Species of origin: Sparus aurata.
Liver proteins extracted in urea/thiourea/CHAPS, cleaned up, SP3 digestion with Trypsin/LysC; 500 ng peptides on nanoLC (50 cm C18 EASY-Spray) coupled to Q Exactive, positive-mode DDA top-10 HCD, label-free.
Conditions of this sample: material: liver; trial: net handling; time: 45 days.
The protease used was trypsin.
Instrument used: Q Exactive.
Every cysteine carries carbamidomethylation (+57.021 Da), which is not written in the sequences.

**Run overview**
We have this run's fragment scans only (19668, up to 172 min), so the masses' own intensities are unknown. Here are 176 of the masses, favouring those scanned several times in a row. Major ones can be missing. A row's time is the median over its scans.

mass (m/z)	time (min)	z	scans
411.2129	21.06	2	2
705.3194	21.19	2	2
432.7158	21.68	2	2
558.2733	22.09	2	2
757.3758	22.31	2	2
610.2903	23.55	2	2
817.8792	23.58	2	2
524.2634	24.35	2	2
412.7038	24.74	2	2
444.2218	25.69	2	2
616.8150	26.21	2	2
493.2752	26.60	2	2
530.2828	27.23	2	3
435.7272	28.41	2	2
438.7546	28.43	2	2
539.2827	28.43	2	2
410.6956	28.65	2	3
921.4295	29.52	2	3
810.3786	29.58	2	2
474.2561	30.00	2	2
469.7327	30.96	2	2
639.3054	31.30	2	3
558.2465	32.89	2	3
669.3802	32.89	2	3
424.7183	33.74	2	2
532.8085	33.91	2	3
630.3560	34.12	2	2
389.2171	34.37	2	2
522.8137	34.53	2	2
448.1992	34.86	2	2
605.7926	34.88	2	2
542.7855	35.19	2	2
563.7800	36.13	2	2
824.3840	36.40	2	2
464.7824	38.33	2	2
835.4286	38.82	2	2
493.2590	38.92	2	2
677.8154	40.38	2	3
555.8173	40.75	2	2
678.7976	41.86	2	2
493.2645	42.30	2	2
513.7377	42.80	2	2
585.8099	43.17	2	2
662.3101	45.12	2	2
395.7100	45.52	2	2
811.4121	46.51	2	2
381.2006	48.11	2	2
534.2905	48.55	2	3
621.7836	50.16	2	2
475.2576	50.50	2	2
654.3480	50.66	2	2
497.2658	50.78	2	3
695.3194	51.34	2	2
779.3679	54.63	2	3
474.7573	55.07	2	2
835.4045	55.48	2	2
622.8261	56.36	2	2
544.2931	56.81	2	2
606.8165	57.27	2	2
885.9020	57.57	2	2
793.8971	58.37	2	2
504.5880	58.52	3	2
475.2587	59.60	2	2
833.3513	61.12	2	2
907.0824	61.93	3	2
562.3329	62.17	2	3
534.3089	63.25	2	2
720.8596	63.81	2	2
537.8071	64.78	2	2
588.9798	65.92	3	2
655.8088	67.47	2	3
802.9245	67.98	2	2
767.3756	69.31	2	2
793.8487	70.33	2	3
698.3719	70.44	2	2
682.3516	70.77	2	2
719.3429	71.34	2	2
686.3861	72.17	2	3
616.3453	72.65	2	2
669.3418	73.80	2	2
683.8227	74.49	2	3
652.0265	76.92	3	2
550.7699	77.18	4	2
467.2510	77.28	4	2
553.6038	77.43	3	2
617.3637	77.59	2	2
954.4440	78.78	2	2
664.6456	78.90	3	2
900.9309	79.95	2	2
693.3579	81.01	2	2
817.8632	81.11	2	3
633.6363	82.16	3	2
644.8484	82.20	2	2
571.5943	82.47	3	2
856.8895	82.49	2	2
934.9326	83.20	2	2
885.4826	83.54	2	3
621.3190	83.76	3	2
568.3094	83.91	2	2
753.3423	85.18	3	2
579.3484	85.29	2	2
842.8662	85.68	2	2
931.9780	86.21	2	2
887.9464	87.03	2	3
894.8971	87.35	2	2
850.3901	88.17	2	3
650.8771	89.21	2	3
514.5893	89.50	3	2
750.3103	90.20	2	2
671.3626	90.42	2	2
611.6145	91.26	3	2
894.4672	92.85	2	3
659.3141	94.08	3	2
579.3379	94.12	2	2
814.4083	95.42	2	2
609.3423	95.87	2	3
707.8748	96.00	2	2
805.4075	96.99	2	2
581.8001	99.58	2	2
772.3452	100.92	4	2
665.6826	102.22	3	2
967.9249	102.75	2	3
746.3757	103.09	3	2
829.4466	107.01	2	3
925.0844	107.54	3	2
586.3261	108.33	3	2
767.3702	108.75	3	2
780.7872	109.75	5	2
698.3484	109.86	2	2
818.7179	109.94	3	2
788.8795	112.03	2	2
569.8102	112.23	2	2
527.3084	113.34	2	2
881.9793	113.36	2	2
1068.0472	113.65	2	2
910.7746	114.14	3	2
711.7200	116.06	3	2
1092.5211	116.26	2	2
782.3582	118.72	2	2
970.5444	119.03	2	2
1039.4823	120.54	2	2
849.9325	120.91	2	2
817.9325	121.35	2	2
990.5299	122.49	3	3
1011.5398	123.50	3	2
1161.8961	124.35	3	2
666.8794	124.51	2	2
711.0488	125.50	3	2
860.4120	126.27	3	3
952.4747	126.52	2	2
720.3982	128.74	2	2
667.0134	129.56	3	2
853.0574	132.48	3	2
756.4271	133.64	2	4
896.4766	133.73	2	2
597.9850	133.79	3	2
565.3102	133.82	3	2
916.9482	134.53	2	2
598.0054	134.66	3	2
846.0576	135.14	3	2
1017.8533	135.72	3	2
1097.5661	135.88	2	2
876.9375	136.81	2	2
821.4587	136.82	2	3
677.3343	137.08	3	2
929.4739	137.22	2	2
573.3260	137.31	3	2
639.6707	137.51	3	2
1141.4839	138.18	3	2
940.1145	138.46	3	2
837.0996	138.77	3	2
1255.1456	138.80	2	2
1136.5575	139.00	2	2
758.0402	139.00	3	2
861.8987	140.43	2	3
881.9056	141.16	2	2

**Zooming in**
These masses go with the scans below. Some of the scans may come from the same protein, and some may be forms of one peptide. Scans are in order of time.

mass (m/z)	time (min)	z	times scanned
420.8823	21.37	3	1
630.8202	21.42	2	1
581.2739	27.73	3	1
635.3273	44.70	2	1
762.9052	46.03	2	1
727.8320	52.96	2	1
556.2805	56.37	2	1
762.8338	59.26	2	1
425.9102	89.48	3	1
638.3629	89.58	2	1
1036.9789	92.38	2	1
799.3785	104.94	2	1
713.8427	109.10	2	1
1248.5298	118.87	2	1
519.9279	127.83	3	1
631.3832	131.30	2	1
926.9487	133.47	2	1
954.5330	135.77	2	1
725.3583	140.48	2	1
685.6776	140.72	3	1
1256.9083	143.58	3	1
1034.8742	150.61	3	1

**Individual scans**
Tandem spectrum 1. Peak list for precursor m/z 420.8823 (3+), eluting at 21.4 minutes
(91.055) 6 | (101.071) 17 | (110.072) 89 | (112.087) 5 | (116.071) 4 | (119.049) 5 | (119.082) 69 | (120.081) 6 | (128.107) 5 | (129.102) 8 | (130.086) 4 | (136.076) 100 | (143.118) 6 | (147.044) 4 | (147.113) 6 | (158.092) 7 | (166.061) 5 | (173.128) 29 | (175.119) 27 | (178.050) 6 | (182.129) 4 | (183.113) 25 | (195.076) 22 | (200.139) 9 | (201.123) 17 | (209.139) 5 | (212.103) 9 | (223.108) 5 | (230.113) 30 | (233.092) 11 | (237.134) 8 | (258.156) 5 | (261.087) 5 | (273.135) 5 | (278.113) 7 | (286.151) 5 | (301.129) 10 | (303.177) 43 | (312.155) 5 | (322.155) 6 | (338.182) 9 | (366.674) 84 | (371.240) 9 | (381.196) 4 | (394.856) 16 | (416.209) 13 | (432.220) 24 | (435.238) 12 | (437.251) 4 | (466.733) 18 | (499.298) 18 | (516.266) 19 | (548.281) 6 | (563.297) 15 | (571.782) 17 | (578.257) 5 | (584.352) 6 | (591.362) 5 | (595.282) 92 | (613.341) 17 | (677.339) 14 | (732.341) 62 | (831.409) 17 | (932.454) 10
Peak annotations: 101.071 (imm Q); 110.072 (imm H); 112.087 (imm R-NH3); 136.076 (imm Y); 158.092 (y1-NH3); 173.128 (int(VT-CO)); 175.119 (y1); 183.113 (int(VT-H2O)); 201.123 (int(VT)); 209.139 (int(VH-CO)); 212.103 (b2-H2O); 230.113 (b2); 237.134 (int(VH)); 273.135 (int(HY-CO)); 286.151 (y2-NH3); 301.129 (int(HY)); 303.177 (y2); 312.155 (b3-NH3); 338.182 (int(TVH)); 366.674 (y5^2+); 416.209 (y6^2+); 432.220 (y3); 437.251 (int(VTVH)); 466.733 (y7^2+); 516.266 (y8^2+); 571.782 (y9-NH3^2+); 578.257 (y4-NH3); 595.282 (y4); 732.341 (y5); 831.409 (y6); 932.454 (y7)
Rank 1: TQVTVHYEQR
Probability: 0.99
Could also be: none found

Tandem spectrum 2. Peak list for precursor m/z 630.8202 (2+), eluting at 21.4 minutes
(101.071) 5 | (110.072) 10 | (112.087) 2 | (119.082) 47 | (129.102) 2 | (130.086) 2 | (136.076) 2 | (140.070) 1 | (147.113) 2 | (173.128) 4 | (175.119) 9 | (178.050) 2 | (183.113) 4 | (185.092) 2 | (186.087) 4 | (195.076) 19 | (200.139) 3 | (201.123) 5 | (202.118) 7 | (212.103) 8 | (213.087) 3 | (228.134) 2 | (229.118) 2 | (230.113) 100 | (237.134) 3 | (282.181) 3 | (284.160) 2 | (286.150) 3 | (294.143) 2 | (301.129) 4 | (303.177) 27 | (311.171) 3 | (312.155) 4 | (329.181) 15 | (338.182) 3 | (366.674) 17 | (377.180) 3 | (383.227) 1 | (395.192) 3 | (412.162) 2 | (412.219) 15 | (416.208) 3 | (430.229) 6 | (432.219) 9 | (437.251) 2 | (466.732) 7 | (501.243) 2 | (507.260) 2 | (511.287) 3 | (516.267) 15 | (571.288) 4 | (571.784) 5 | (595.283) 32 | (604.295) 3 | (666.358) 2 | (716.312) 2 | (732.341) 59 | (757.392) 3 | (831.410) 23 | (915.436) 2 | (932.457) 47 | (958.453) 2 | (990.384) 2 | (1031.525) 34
Same neutral mass as scan 1, at another charge and at about the same time. The peaks in common include scan 1's y4, y5, y5^2+, y6, y6^2+, y7, y7^2+ and y8^2+.
Peak annotations: 101.071 (imm Q); 110.072 (imm H); 112.087 (imm R-NH3); 136.076 (imm Y); 173.128 (int(VT-CO)); 175.119 (y1); 183.113 (int(VT-H2O)); 200.139 (int(QV-CO)); 201.123 (int(VT)); 202.118 (a2); 212.103 (b2-H2O); 213.087 (b2-NH3); 228.134 (int(QV)); 230.113 (b2); 237.134 (int(VH)); 286.150 (y2-NH3); 301.129 (int(HY)); 303.177 (y2); 311.171 (b3-H2O); 312.155 (b3-NH3); 329.181 (b3); 338.182 (int(TVH)); 366.674 (y5^2+); 412.219 (b4-H2O); 416.208 (y6^2+); 430.229 (b4); 432.219 (y3); 437.251 (int(VTVH)); 466.732 (y7^2+); 501.243 (int(TVHY)); 507.260 (y8-H2O^2+); 511.287 (b5-H2O); 516.267 (y8^2+); 571.288 (y9-H2O^2+); 571.784 (y9-NH3^2+); 595.283 (y4); 666.358 (b6); 732.341 (y5); 831.410 (y6); 915.436 (y7-NH3); 932.457 (y7); 958.453 (b8); 1031.525 (y8)
Rank 1: TQVTVHYEQR
Probability: 0.99
Could also be: none found

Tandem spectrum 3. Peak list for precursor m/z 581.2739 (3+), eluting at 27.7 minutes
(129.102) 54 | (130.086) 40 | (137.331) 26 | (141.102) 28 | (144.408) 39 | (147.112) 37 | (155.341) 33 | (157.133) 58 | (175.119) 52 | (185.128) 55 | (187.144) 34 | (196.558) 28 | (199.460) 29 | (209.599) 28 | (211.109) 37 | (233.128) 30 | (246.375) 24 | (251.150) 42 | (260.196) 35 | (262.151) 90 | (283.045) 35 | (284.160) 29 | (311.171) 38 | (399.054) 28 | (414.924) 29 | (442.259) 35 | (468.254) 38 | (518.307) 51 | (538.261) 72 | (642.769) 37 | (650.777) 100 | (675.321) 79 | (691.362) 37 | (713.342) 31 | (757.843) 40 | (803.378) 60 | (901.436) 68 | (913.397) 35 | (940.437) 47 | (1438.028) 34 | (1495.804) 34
Peak annotations: 175.119 (y1); 211.109 (b2-NH3); 262.151 (y2); 311.171 (b3-H2O); 538.261 (y4); 650.777 (y10^2+); 675.321 (y5); 757.843 (y12^2+); 803.378 (y6); 940.437 (y7)
Rank 1: LNTICAEHQHFESR
Probability: 0.99
Could also be: none found

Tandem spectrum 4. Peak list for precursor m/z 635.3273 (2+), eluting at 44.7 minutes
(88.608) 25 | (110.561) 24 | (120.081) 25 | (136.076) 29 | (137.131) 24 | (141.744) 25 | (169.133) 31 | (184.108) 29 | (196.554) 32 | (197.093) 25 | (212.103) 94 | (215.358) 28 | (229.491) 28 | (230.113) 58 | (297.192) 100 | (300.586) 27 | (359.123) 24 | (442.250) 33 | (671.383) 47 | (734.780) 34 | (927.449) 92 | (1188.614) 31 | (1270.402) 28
Peak annotations: 136.076 (imm Y); 212.103 (b3-H2O); 230.113 (b3); 927.449 (y7)
Rank 1: AGTLPTQQYYK
Probability: 0.60
Could also be: none found

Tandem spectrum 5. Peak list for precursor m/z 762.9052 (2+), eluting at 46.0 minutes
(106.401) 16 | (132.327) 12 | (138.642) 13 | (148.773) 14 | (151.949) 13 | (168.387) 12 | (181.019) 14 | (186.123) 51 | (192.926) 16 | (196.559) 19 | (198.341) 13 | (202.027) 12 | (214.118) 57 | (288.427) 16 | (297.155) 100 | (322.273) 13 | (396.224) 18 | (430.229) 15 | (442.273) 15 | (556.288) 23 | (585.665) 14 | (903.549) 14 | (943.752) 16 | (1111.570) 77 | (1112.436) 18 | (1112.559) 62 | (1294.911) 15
Peak annotations: 186.123 (a2); 214.118 (b2); 396.224 (b4-H2O); 556.288 (y8^2+); 1111.570 (y8)
Rank 1: NVLSRHYTHLER
Probability: 0.60
Could also be: none found

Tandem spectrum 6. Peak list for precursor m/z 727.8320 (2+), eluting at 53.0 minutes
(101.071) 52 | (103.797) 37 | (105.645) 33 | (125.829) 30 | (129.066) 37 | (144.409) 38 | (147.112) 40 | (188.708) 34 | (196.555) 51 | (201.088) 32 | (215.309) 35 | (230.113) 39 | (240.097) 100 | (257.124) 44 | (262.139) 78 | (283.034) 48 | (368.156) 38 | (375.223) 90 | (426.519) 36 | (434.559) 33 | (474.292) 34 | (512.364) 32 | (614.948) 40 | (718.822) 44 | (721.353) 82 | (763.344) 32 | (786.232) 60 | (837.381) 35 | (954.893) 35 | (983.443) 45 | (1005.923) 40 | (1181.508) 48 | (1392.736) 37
Peak annotations: 101.071 (a1); 147.112 (y1); 240.097 (b2-NH3); 257.124 (b2); 262.139 (y2); 368.156 (b3-NH3); 375.223 (y3); 474.292 (y4); 718.822 (p-H2O^2+); 721.353 (y6); 983.443 (y8); 1181.508 (y10-NH3)
Rank 1: QQQSFDSCVLDK
Probability: 0.99
Could also be: none found

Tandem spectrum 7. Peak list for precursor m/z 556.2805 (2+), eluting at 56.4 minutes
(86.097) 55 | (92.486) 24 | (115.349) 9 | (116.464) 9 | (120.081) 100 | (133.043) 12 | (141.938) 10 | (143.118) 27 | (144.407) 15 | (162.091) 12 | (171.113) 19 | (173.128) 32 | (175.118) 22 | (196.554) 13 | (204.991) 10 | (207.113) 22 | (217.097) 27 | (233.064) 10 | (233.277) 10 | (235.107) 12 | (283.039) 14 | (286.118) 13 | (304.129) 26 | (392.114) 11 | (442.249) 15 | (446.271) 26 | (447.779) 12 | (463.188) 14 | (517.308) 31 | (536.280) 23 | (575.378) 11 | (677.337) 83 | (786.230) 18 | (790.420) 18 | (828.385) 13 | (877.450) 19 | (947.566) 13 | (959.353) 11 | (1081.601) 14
Peak annotations: 86.097 (imm L/I); 120.081 (imm F); 133.043 (imm C(cam)); 175.118 (y1); 207.113 (a2); 217.097 (b2-H2O); 235.107 (b2); 304.129 (b3-H2O); 446.271 (y4); 517.308 (y5); 677.337 (y6); 790.420 (y7); 877.450 (y8)
Rank 1: FSSICASALR
Probability: 0.99
Could also be: none found

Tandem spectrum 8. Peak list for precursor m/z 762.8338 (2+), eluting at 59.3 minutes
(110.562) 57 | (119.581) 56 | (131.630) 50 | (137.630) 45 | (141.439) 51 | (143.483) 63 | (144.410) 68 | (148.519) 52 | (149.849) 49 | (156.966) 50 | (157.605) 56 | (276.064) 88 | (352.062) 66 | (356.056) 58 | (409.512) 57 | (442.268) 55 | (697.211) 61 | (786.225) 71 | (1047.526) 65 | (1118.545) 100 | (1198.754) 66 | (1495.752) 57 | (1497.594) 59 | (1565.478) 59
Peak annotations: 276.064 (b2); 1047.526 (y10); 1118.545 (y11)
Rank 1: DCMAANTEAGVMVR
Probability: 0.60
Could also be: none found

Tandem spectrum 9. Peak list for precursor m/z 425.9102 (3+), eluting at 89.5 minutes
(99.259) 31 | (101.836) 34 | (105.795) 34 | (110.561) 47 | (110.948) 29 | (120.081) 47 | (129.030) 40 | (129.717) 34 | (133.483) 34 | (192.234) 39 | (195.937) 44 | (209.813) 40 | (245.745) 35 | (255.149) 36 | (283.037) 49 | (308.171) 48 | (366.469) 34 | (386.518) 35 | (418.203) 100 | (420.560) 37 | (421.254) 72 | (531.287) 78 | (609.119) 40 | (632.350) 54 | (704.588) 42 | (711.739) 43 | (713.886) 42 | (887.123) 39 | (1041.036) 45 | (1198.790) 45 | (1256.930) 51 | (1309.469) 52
Peak annotations: 308.171 (b3); 418.203 (y4); 421.254 (b4); 531.287 (y5); 632.350 (b6)
Rank 1: HGLIPNLLGEGR
Probability: 0.90
Could also be: none found

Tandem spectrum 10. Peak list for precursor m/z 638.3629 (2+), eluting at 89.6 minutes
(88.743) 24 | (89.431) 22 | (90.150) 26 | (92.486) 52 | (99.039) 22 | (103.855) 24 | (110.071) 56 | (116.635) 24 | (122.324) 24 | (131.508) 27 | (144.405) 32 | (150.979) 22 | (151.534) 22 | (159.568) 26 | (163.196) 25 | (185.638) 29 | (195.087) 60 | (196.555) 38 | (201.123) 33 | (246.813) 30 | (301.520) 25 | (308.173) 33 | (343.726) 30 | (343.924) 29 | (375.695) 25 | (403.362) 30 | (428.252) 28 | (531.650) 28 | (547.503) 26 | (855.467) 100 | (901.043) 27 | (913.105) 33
Peak annotations: 110.071 (imm H); 195.087 (b2); 308.173 (b3); 855.467 (y8)
Rank 1: HGLIPNLLGEGR
Probability: 0.90
Could also be: none found

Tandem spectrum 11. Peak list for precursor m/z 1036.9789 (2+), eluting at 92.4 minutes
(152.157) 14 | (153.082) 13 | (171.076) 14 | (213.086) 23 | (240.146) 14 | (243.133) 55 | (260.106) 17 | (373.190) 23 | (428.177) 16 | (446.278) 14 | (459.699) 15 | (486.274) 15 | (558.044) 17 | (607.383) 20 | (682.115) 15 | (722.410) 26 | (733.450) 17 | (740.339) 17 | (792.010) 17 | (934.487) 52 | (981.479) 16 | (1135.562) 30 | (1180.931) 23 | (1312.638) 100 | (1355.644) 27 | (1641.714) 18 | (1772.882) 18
Peak annotations: 243.133 (b2); 607.383 (y5); 722.410 (y6); 934.487 (y8); 1135.562 (y10); 1355.644 (y12)
Rank 1: IEVSCEGYSNPDDAYILK
Probability: 0.90
Could also be: none found

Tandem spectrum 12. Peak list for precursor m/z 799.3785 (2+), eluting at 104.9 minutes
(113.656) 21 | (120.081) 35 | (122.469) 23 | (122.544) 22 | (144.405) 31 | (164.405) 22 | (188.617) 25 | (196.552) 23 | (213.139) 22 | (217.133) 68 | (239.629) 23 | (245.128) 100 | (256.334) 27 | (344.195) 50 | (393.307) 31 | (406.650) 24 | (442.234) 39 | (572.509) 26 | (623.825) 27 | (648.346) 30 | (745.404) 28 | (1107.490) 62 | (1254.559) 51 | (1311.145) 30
Peak annotations: 120.081 (imm F); 217.133 (a2); 245.128 (b2); 344.195 (b3); 745.404 (y6); 1107.490 (y9); 1254.559 (y10)
Rank 1: PFVFSDCCTPVLR
Probability: 0.90
Could also be: none found

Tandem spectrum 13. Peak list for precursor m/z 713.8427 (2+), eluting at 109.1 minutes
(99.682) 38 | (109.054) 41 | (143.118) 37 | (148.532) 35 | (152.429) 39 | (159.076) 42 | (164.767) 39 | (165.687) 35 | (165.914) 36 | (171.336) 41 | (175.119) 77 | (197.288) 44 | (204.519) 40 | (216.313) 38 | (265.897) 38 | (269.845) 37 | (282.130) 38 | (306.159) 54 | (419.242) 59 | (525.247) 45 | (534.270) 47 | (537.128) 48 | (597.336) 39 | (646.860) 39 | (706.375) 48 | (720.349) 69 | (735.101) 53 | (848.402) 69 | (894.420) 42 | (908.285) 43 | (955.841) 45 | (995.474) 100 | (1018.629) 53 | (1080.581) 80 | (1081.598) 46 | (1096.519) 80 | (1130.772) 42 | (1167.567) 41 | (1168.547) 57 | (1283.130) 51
Peak annotations: 159.076 (b2); 175.119 (y1); 306.159 (y2); 419.242 (y3); 534.270 (y4); 720.349 (y5); 848.402 (y6); 995.474 (y7); 1096.519 (y8); 1167.567 (y9)
Rank 1: TGTATFQWDIMR
Probability: 0.99
Could also be: none found

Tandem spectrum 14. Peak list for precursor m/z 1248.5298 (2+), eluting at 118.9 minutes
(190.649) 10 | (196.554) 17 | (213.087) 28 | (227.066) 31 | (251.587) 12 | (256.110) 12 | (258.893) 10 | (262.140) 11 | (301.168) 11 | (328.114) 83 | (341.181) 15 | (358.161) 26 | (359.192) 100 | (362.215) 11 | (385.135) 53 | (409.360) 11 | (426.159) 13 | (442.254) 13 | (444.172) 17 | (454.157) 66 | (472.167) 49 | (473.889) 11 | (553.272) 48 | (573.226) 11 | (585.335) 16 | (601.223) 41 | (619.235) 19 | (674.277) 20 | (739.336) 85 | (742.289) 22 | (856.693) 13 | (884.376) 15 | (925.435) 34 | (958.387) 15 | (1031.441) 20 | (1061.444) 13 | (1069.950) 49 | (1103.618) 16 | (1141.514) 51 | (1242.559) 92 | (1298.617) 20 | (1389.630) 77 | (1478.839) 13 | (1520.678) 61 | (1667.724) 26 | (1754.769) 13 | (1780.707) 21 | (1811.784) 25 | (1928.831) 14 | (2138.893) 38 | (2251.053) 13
Peak annotations: 213.087 (int(PD)); 227.066 (b2-H2O); 262.140 (y2); 328.114 (int(PDD)); 341.181 (y3-H2O); 358.161 (b3); 359.192 (y3); 385.135 (int(PDDG)); 472.167 (int(PDDGS)); 553.272 (y5); 619.235 (int(PDDGSF)); 739.336 (y7); 742.289 (b7); 925.435 (y9); 958.387 (b9-H2O); 1061.444 (y20-NH3^2+); 1069.950 (y20^2+); 1141.514 (y11); 1242.559 (y12); 1389.630 (y13); 1520.678 (y14); 1667.724 (y15); 1754.769 (y16); 1811.784 (y17); 2138.893 (y20)
Rank 1: [+42.0106]-SDLPDDGSFMFTSESVGEGHPDK
Probability: 0.99
Could also be: none found

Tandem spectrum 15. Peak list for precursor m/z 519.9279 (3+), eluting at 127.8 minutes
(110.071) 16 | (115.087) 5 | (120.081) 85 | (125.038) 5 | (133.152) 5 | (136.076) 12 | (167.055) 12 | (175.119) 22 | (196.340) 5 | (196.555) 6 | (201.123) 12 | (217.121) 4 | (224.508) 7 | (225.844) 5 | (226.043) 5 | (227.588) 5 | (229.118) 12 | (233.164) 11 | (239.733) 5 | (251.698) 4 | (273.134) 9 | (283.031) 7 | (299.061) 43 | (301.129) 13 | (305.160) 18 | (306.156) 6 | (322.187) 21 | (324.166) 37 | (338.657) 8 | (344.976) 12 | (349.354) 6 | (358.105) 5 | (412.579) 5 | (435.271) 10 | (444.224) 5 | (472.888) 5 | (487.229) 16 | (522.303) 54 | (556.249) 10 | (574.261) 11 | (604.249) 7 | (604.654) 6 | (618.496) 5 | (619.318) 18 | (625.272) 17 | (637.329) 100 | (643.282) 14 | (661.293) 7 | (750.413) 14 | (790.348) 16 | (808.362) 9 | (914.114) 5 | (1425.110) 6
Peak annotations: 110.071 (imm H); 120.081 (imm F); 136.076 (imm Y); 175.119 (y1); 201.123 (int(SL)); 229.118 (int(LD)); 273.134 (int(HY-CO)); 301.129 (int(HY)); 305.160 (y2-NH3); 306.156 (b3-H2O); 322.187 (y2); 324.166 (b3); 435.271 (y3); 487.229 (b4); 522.303 (y4); 556.249 (b5-H2O); 574.261 (b5); 619.318 (y5-H2O); 637.329 (y5); 643.282 (b6-H2O); 661.293 (b6); 750.413 (y6); 790.348 (b7-H2O); 808.362 (b7)
Rank 1: SVHYSSFLDSLFR
Probability: 0.99
Could also be: none found

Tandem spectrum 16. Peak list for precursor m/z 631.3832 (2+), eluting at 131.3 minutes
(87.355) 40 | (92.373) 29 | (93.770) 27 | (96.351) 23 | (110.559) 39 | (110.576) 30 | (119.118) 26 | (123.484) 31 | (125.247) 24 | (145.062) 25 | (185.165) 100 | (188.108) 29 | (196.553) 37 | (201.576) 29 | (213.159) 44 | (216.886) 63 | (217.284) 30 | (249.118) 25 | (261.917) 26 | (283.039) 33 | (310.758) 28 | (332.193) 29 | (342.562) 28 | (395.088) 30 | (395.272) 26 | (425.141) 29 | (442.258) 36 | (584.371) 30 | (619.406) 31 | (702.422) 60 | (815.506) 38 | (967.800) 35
Peak annotations: 185.165 (a2); 213.159 (b2); 702.422 (y6); 815.506 (y7)
Rank 1: VIYALPMLTIK
Probability: 0.90
Could also be: none found

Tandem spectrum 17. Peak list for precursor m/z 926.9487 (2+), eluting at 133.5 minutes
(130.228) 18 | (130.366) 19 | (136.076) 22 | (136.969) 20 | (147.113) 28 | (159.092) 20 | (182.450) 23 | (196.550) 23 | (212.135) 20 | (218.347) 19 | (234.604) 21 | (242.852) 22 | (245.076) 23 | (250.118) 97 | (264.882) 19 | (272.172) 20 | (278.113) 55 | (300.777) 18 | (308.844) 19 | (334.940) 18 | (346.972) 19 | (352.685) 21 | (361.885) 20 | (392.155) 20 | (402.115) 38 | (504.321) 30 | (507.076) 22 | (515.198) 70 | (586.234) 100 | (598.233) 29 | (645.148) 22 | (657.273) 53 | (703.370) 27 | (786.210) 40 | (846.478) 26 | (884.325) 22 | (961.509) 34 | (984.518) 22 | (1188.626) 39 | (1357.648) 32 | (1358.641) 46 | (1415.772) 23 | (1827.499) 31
Peak annotations: none made
Rank 1: unidentified

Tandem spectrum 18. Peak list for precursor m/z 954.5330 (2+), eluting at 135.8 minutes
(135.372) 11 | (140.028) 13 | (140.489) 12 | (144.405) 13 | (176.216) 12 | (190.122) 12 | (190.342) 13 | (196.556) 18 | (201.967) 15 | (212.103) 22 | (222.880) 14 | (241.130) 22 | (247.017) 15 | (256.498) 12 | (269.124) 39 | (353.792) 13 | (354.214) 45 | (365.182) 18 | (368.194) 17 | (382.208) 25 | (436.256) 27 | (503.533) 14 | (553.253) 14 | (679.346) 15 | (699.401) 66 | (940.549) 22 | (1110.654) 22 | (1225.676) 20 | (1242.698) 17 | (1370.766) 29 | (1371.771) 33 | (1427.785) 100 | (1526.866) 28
Peak annotations: 212.103 (int(PN)); 241.130 (a3); 269.124 (b3); 354.214 (a4); 365.182 (b4-NH3); 382.208 (b4); 699.401 (y7); 940.549 (y9); 1110.654 (y11); 1370.766 (y13); 1371.771 (y13 iso1); 1427.785 (y14); 1526.866 (y15)
Rank 1: GPNIVGPYGLLQPIADGVK
Probability: 0.90
Could also be: none found

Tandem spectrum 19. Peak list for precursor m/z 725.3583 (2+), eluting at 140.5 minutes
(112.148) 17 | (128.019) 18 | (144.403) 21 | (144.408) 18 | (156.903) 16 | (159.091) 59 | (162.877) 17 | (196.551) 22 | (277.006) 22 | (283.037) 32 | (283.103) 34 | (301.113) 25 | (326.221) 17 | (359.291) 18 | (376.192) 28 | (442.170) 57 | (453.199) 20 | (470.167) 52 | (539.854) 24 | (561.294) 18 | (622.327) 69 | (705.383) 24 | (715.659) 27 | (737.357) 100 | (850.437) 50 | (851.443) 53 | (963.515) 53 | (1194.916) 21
Peak annotations: 159.091 (imm W); 283.103 (b3-H2O); 301.113 (b3); 376.192 (y3); 470.167 (b4-NH3); 622.327 (y5); 737.357 (y6); 850.437 (y7); 851.443 (y7 iso1); 963.515 (y8)
Rank 1: QGDWLIDFVSNR
Probability: 0.99
Could also be: none found

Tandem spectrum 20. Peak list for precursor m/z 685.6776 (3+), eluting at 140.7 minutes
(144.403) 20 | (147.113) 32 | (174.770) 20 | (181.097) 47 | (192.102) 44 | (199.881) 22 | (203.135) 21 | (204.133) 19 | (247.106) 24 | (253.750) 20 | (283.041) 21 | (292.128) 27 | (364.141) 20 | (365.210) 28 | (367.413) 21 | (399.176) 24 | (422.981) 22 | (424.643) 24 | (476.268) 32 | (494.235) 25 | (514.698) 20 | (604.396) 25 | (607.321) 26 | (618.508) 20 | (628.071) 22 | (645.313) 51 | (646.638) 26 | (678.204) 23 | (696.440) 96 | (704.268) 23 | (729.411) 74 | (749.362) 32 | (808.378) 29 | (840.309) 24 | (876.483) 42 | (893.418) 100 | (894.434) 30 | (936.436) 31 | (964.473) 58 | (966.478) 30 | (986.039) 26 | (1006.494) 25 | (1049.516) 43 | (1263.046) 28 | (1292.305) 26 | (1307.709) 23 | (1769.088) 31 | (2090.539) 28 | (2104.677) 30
Peak annotations: 147.113 (y1); 399.176 (b3); 476.268 (y4); 645.313 (b5); 749.362 (y7); 808.378 (b6); 893.418 (y9); 936.436 (b7); 1006.494 (y10); 1049.516 (b8)
Rank 1: NFHVFYQLLSGASDDTLK
Probability: 0.99
Could also be: none found

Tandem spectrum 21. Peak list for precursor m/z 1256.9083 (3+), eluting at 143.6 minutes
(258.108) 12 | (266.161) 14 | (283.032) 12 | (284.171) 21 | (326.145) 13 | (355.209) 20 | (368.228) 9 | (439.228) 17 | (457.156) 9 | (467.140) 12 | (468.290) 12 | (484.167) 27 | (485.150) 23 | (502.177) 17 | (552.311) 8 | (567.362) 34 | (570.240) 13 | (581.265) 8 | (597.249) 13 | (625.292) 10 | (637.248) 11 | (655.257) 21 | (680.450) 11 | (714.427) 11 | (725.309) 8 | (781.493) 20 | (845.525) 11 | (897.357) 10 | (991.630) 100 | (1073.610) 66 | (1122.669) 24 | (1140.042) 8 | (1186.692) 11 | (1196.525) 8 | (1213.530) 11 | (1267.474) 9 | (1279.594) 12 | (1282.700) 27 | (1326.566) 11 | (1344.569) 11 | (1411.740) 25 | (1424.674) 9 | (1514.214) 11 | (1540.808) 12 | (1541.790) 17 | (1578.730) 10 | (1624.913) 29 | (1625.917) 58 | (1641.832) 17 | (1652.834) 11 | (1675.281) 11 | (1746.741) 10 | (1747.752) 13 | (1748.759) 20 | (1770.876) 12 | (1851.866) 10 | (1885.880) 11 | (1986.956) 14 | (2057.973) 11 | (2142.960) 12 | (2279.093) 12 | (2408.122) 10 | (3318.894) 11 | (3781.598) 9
Peak annotations: 258.108 (b2); 266.161 (y2-H2O); 284.171 (y2); 355.209 (y3); 468.290 (y4); 484.167 (b4-H2O); 485.150 (b4-NH3); 502.177 (b4); 567.362 (y5); 597.249 (b5-H2O); 655.257 (b6-NH3); 680.450 (y6); 725.309 (b7-H2O); 781.493 (y7); 897.357 (b9-H2O); 991.630 (y9); 1122.669 (y10); 1213.530 (b12); 1282.700 (y11); 1326.566 (b13-H2O); 1344.569 (b13); 1411.740 (y12); 1641.832 (y14); 1770.876 (y15); 1986.956 (y17); 2057.973 (y18); 2408.122 (y21-NH3)
Rank 1: QEEDIGAGDQGLMFGYATDETEECMPLTIVLAHK
Probability: 0.99
Could also be: none found
Looks chimeric with: YFNPIGAHCSGQIGEDPQGIPNNLLPYVAQVAIGR (3+, m/z 1255.97): 714.427 (y7); 1073.610 (y10); 1186.692 (y11); 1624.913 (y15); 1746.741 (b16)

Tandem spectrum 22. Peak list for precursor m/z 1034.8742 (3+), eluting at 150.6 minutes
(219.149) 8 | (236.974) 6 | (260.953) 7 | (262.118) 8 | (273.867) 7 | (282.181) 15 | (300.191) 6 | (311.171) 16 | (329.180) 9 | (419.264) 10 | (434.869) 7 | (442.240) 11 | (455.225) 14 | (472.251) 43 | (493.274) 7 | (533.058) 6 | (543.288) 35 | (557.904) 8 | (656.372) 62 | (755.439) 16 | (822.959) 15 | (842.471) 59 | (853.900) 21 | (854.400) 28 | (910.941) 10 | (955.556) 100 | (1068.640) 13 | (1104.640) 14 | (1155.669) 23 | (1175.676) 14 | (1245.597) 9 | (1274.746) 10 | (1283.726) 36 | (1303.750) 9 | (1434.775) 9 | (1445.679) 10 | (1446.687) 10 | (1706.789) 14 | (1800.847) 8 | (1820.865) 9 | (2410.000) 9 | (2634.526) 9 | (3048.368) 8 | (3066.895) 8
Peak annotations: 262.118 (int(NF)); 282.181 (b3-H2O); 300.191 (b3); 311.171 (int(IQS-H2O)); 329.180 (int(IQS)); 455.225 (y4-NH3); 472.251 (y4); 543.288 (y5); 656.372 (y6); 755.439 (y7); 842.471 (y8); 853.900 (b14^2+); 854.400 (b14^2+ iso1); 955.556 (y9); 1068.640 (y10); 1155.669 (y11); 1245.597 (b10); 1283.726 (y12); 1445.679 (b12); 1446.687 (b12 iso1); 1706.789 (b14)
Rank 1: VTVFQQNQHYAENFIQSIISVIAPAER
Probability: 0.75
Could also be: none found

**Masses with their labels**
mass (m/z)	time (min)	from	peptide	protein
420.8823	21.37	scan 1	TQVTVHYEQR	MAT1A
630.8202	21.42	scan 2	TQVTVHYEQR	MAT1A
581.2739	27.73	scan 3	LNTICAEHQHFESR	MYO1B
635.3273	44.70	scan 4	AGTLPTQQYYK (uncertain)	EIF4G1, if the peptide is right
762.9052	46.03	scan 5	NVLSRHYTHLER (uncertain)	AGL, if the peptide is right
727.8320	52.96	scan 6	QQQSFDSCVLDK	NDUFA8
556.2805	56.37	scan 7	FSSICASALR	atp5f1e
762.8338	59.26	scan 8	DCMAANTEAGVMVR (uncertain)	AK4, if the peptide is right
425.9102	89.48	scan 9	HGLIPNLLGEGR	AGL
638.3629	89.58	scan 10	HGLIPNLLGEGR	AGL
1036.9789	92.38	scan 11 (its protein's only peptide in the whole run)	IEVSCEGYSNPDDAYILK	Store-operated calcium entry-associated regulatory factor (A0A671UXG5) (rests on one peptide)
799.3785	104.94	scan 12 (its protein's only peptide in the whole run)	PFVFSDCCTPVLR	SCRN2 (rests on one peptide)
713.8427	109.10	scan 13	TGTATFQWDIMR	LARS1
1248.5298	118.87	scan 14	[+42.0106]-SDLPDDGSFMFTSESVGEGHPDK	MAT1A
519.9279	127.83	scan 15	SVHYSSFLDSLFR	EIF3J
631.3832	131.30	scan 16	VIYALPMLTIK	LARS1
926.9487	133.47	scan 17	unknown	-
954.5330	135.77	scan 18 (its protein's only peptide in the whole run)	GPNIVGPYGLLQPIADGVK	ND1 (rests on one peptide)
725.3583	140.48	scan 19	QGDWLIDFVSNR	AGL
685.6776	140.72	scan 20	NFHVFYQLLSGASDDTLK	MYO1B
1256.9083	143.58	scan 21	QEEDIGAGDQGLMFGYATDETEECMPLTIVLAHK	MAT1A
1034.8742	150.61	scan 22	VTVFQQNQHYAENFIQSIISVIAPAER (uncertain)	-

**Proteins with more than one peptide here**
- Scans 1, 2, 14 and 21: 3 peptides of S-adenosylmethionine synthase (MAT1A, A0A671YP32). These scans cover residues 10-32, 126-159 and 182-191 of its 395 residues.
- Scans 3 and 20: 2 peptides of Unconventional myosin-Ib (MYO1B, A0A671UZT9). These scans cover residues 201-218 and 476-489 of its 1166 residues.
- Scans 9, 10 and 19: 2 peptides of Glycogen debranching enzyme (AGL, A0A671UB96). These scans cover residues 963-974 and 1134-1145 of its 1536 residues. Scan 5 may belong here too.
- Scans 13 and 16: 2 peptides of Leucine--tRNA ligase, cytoplasmic (LARS1, A0A671UWT6). These scans cover residues 154-165 and 381-391 of its 1186 residues.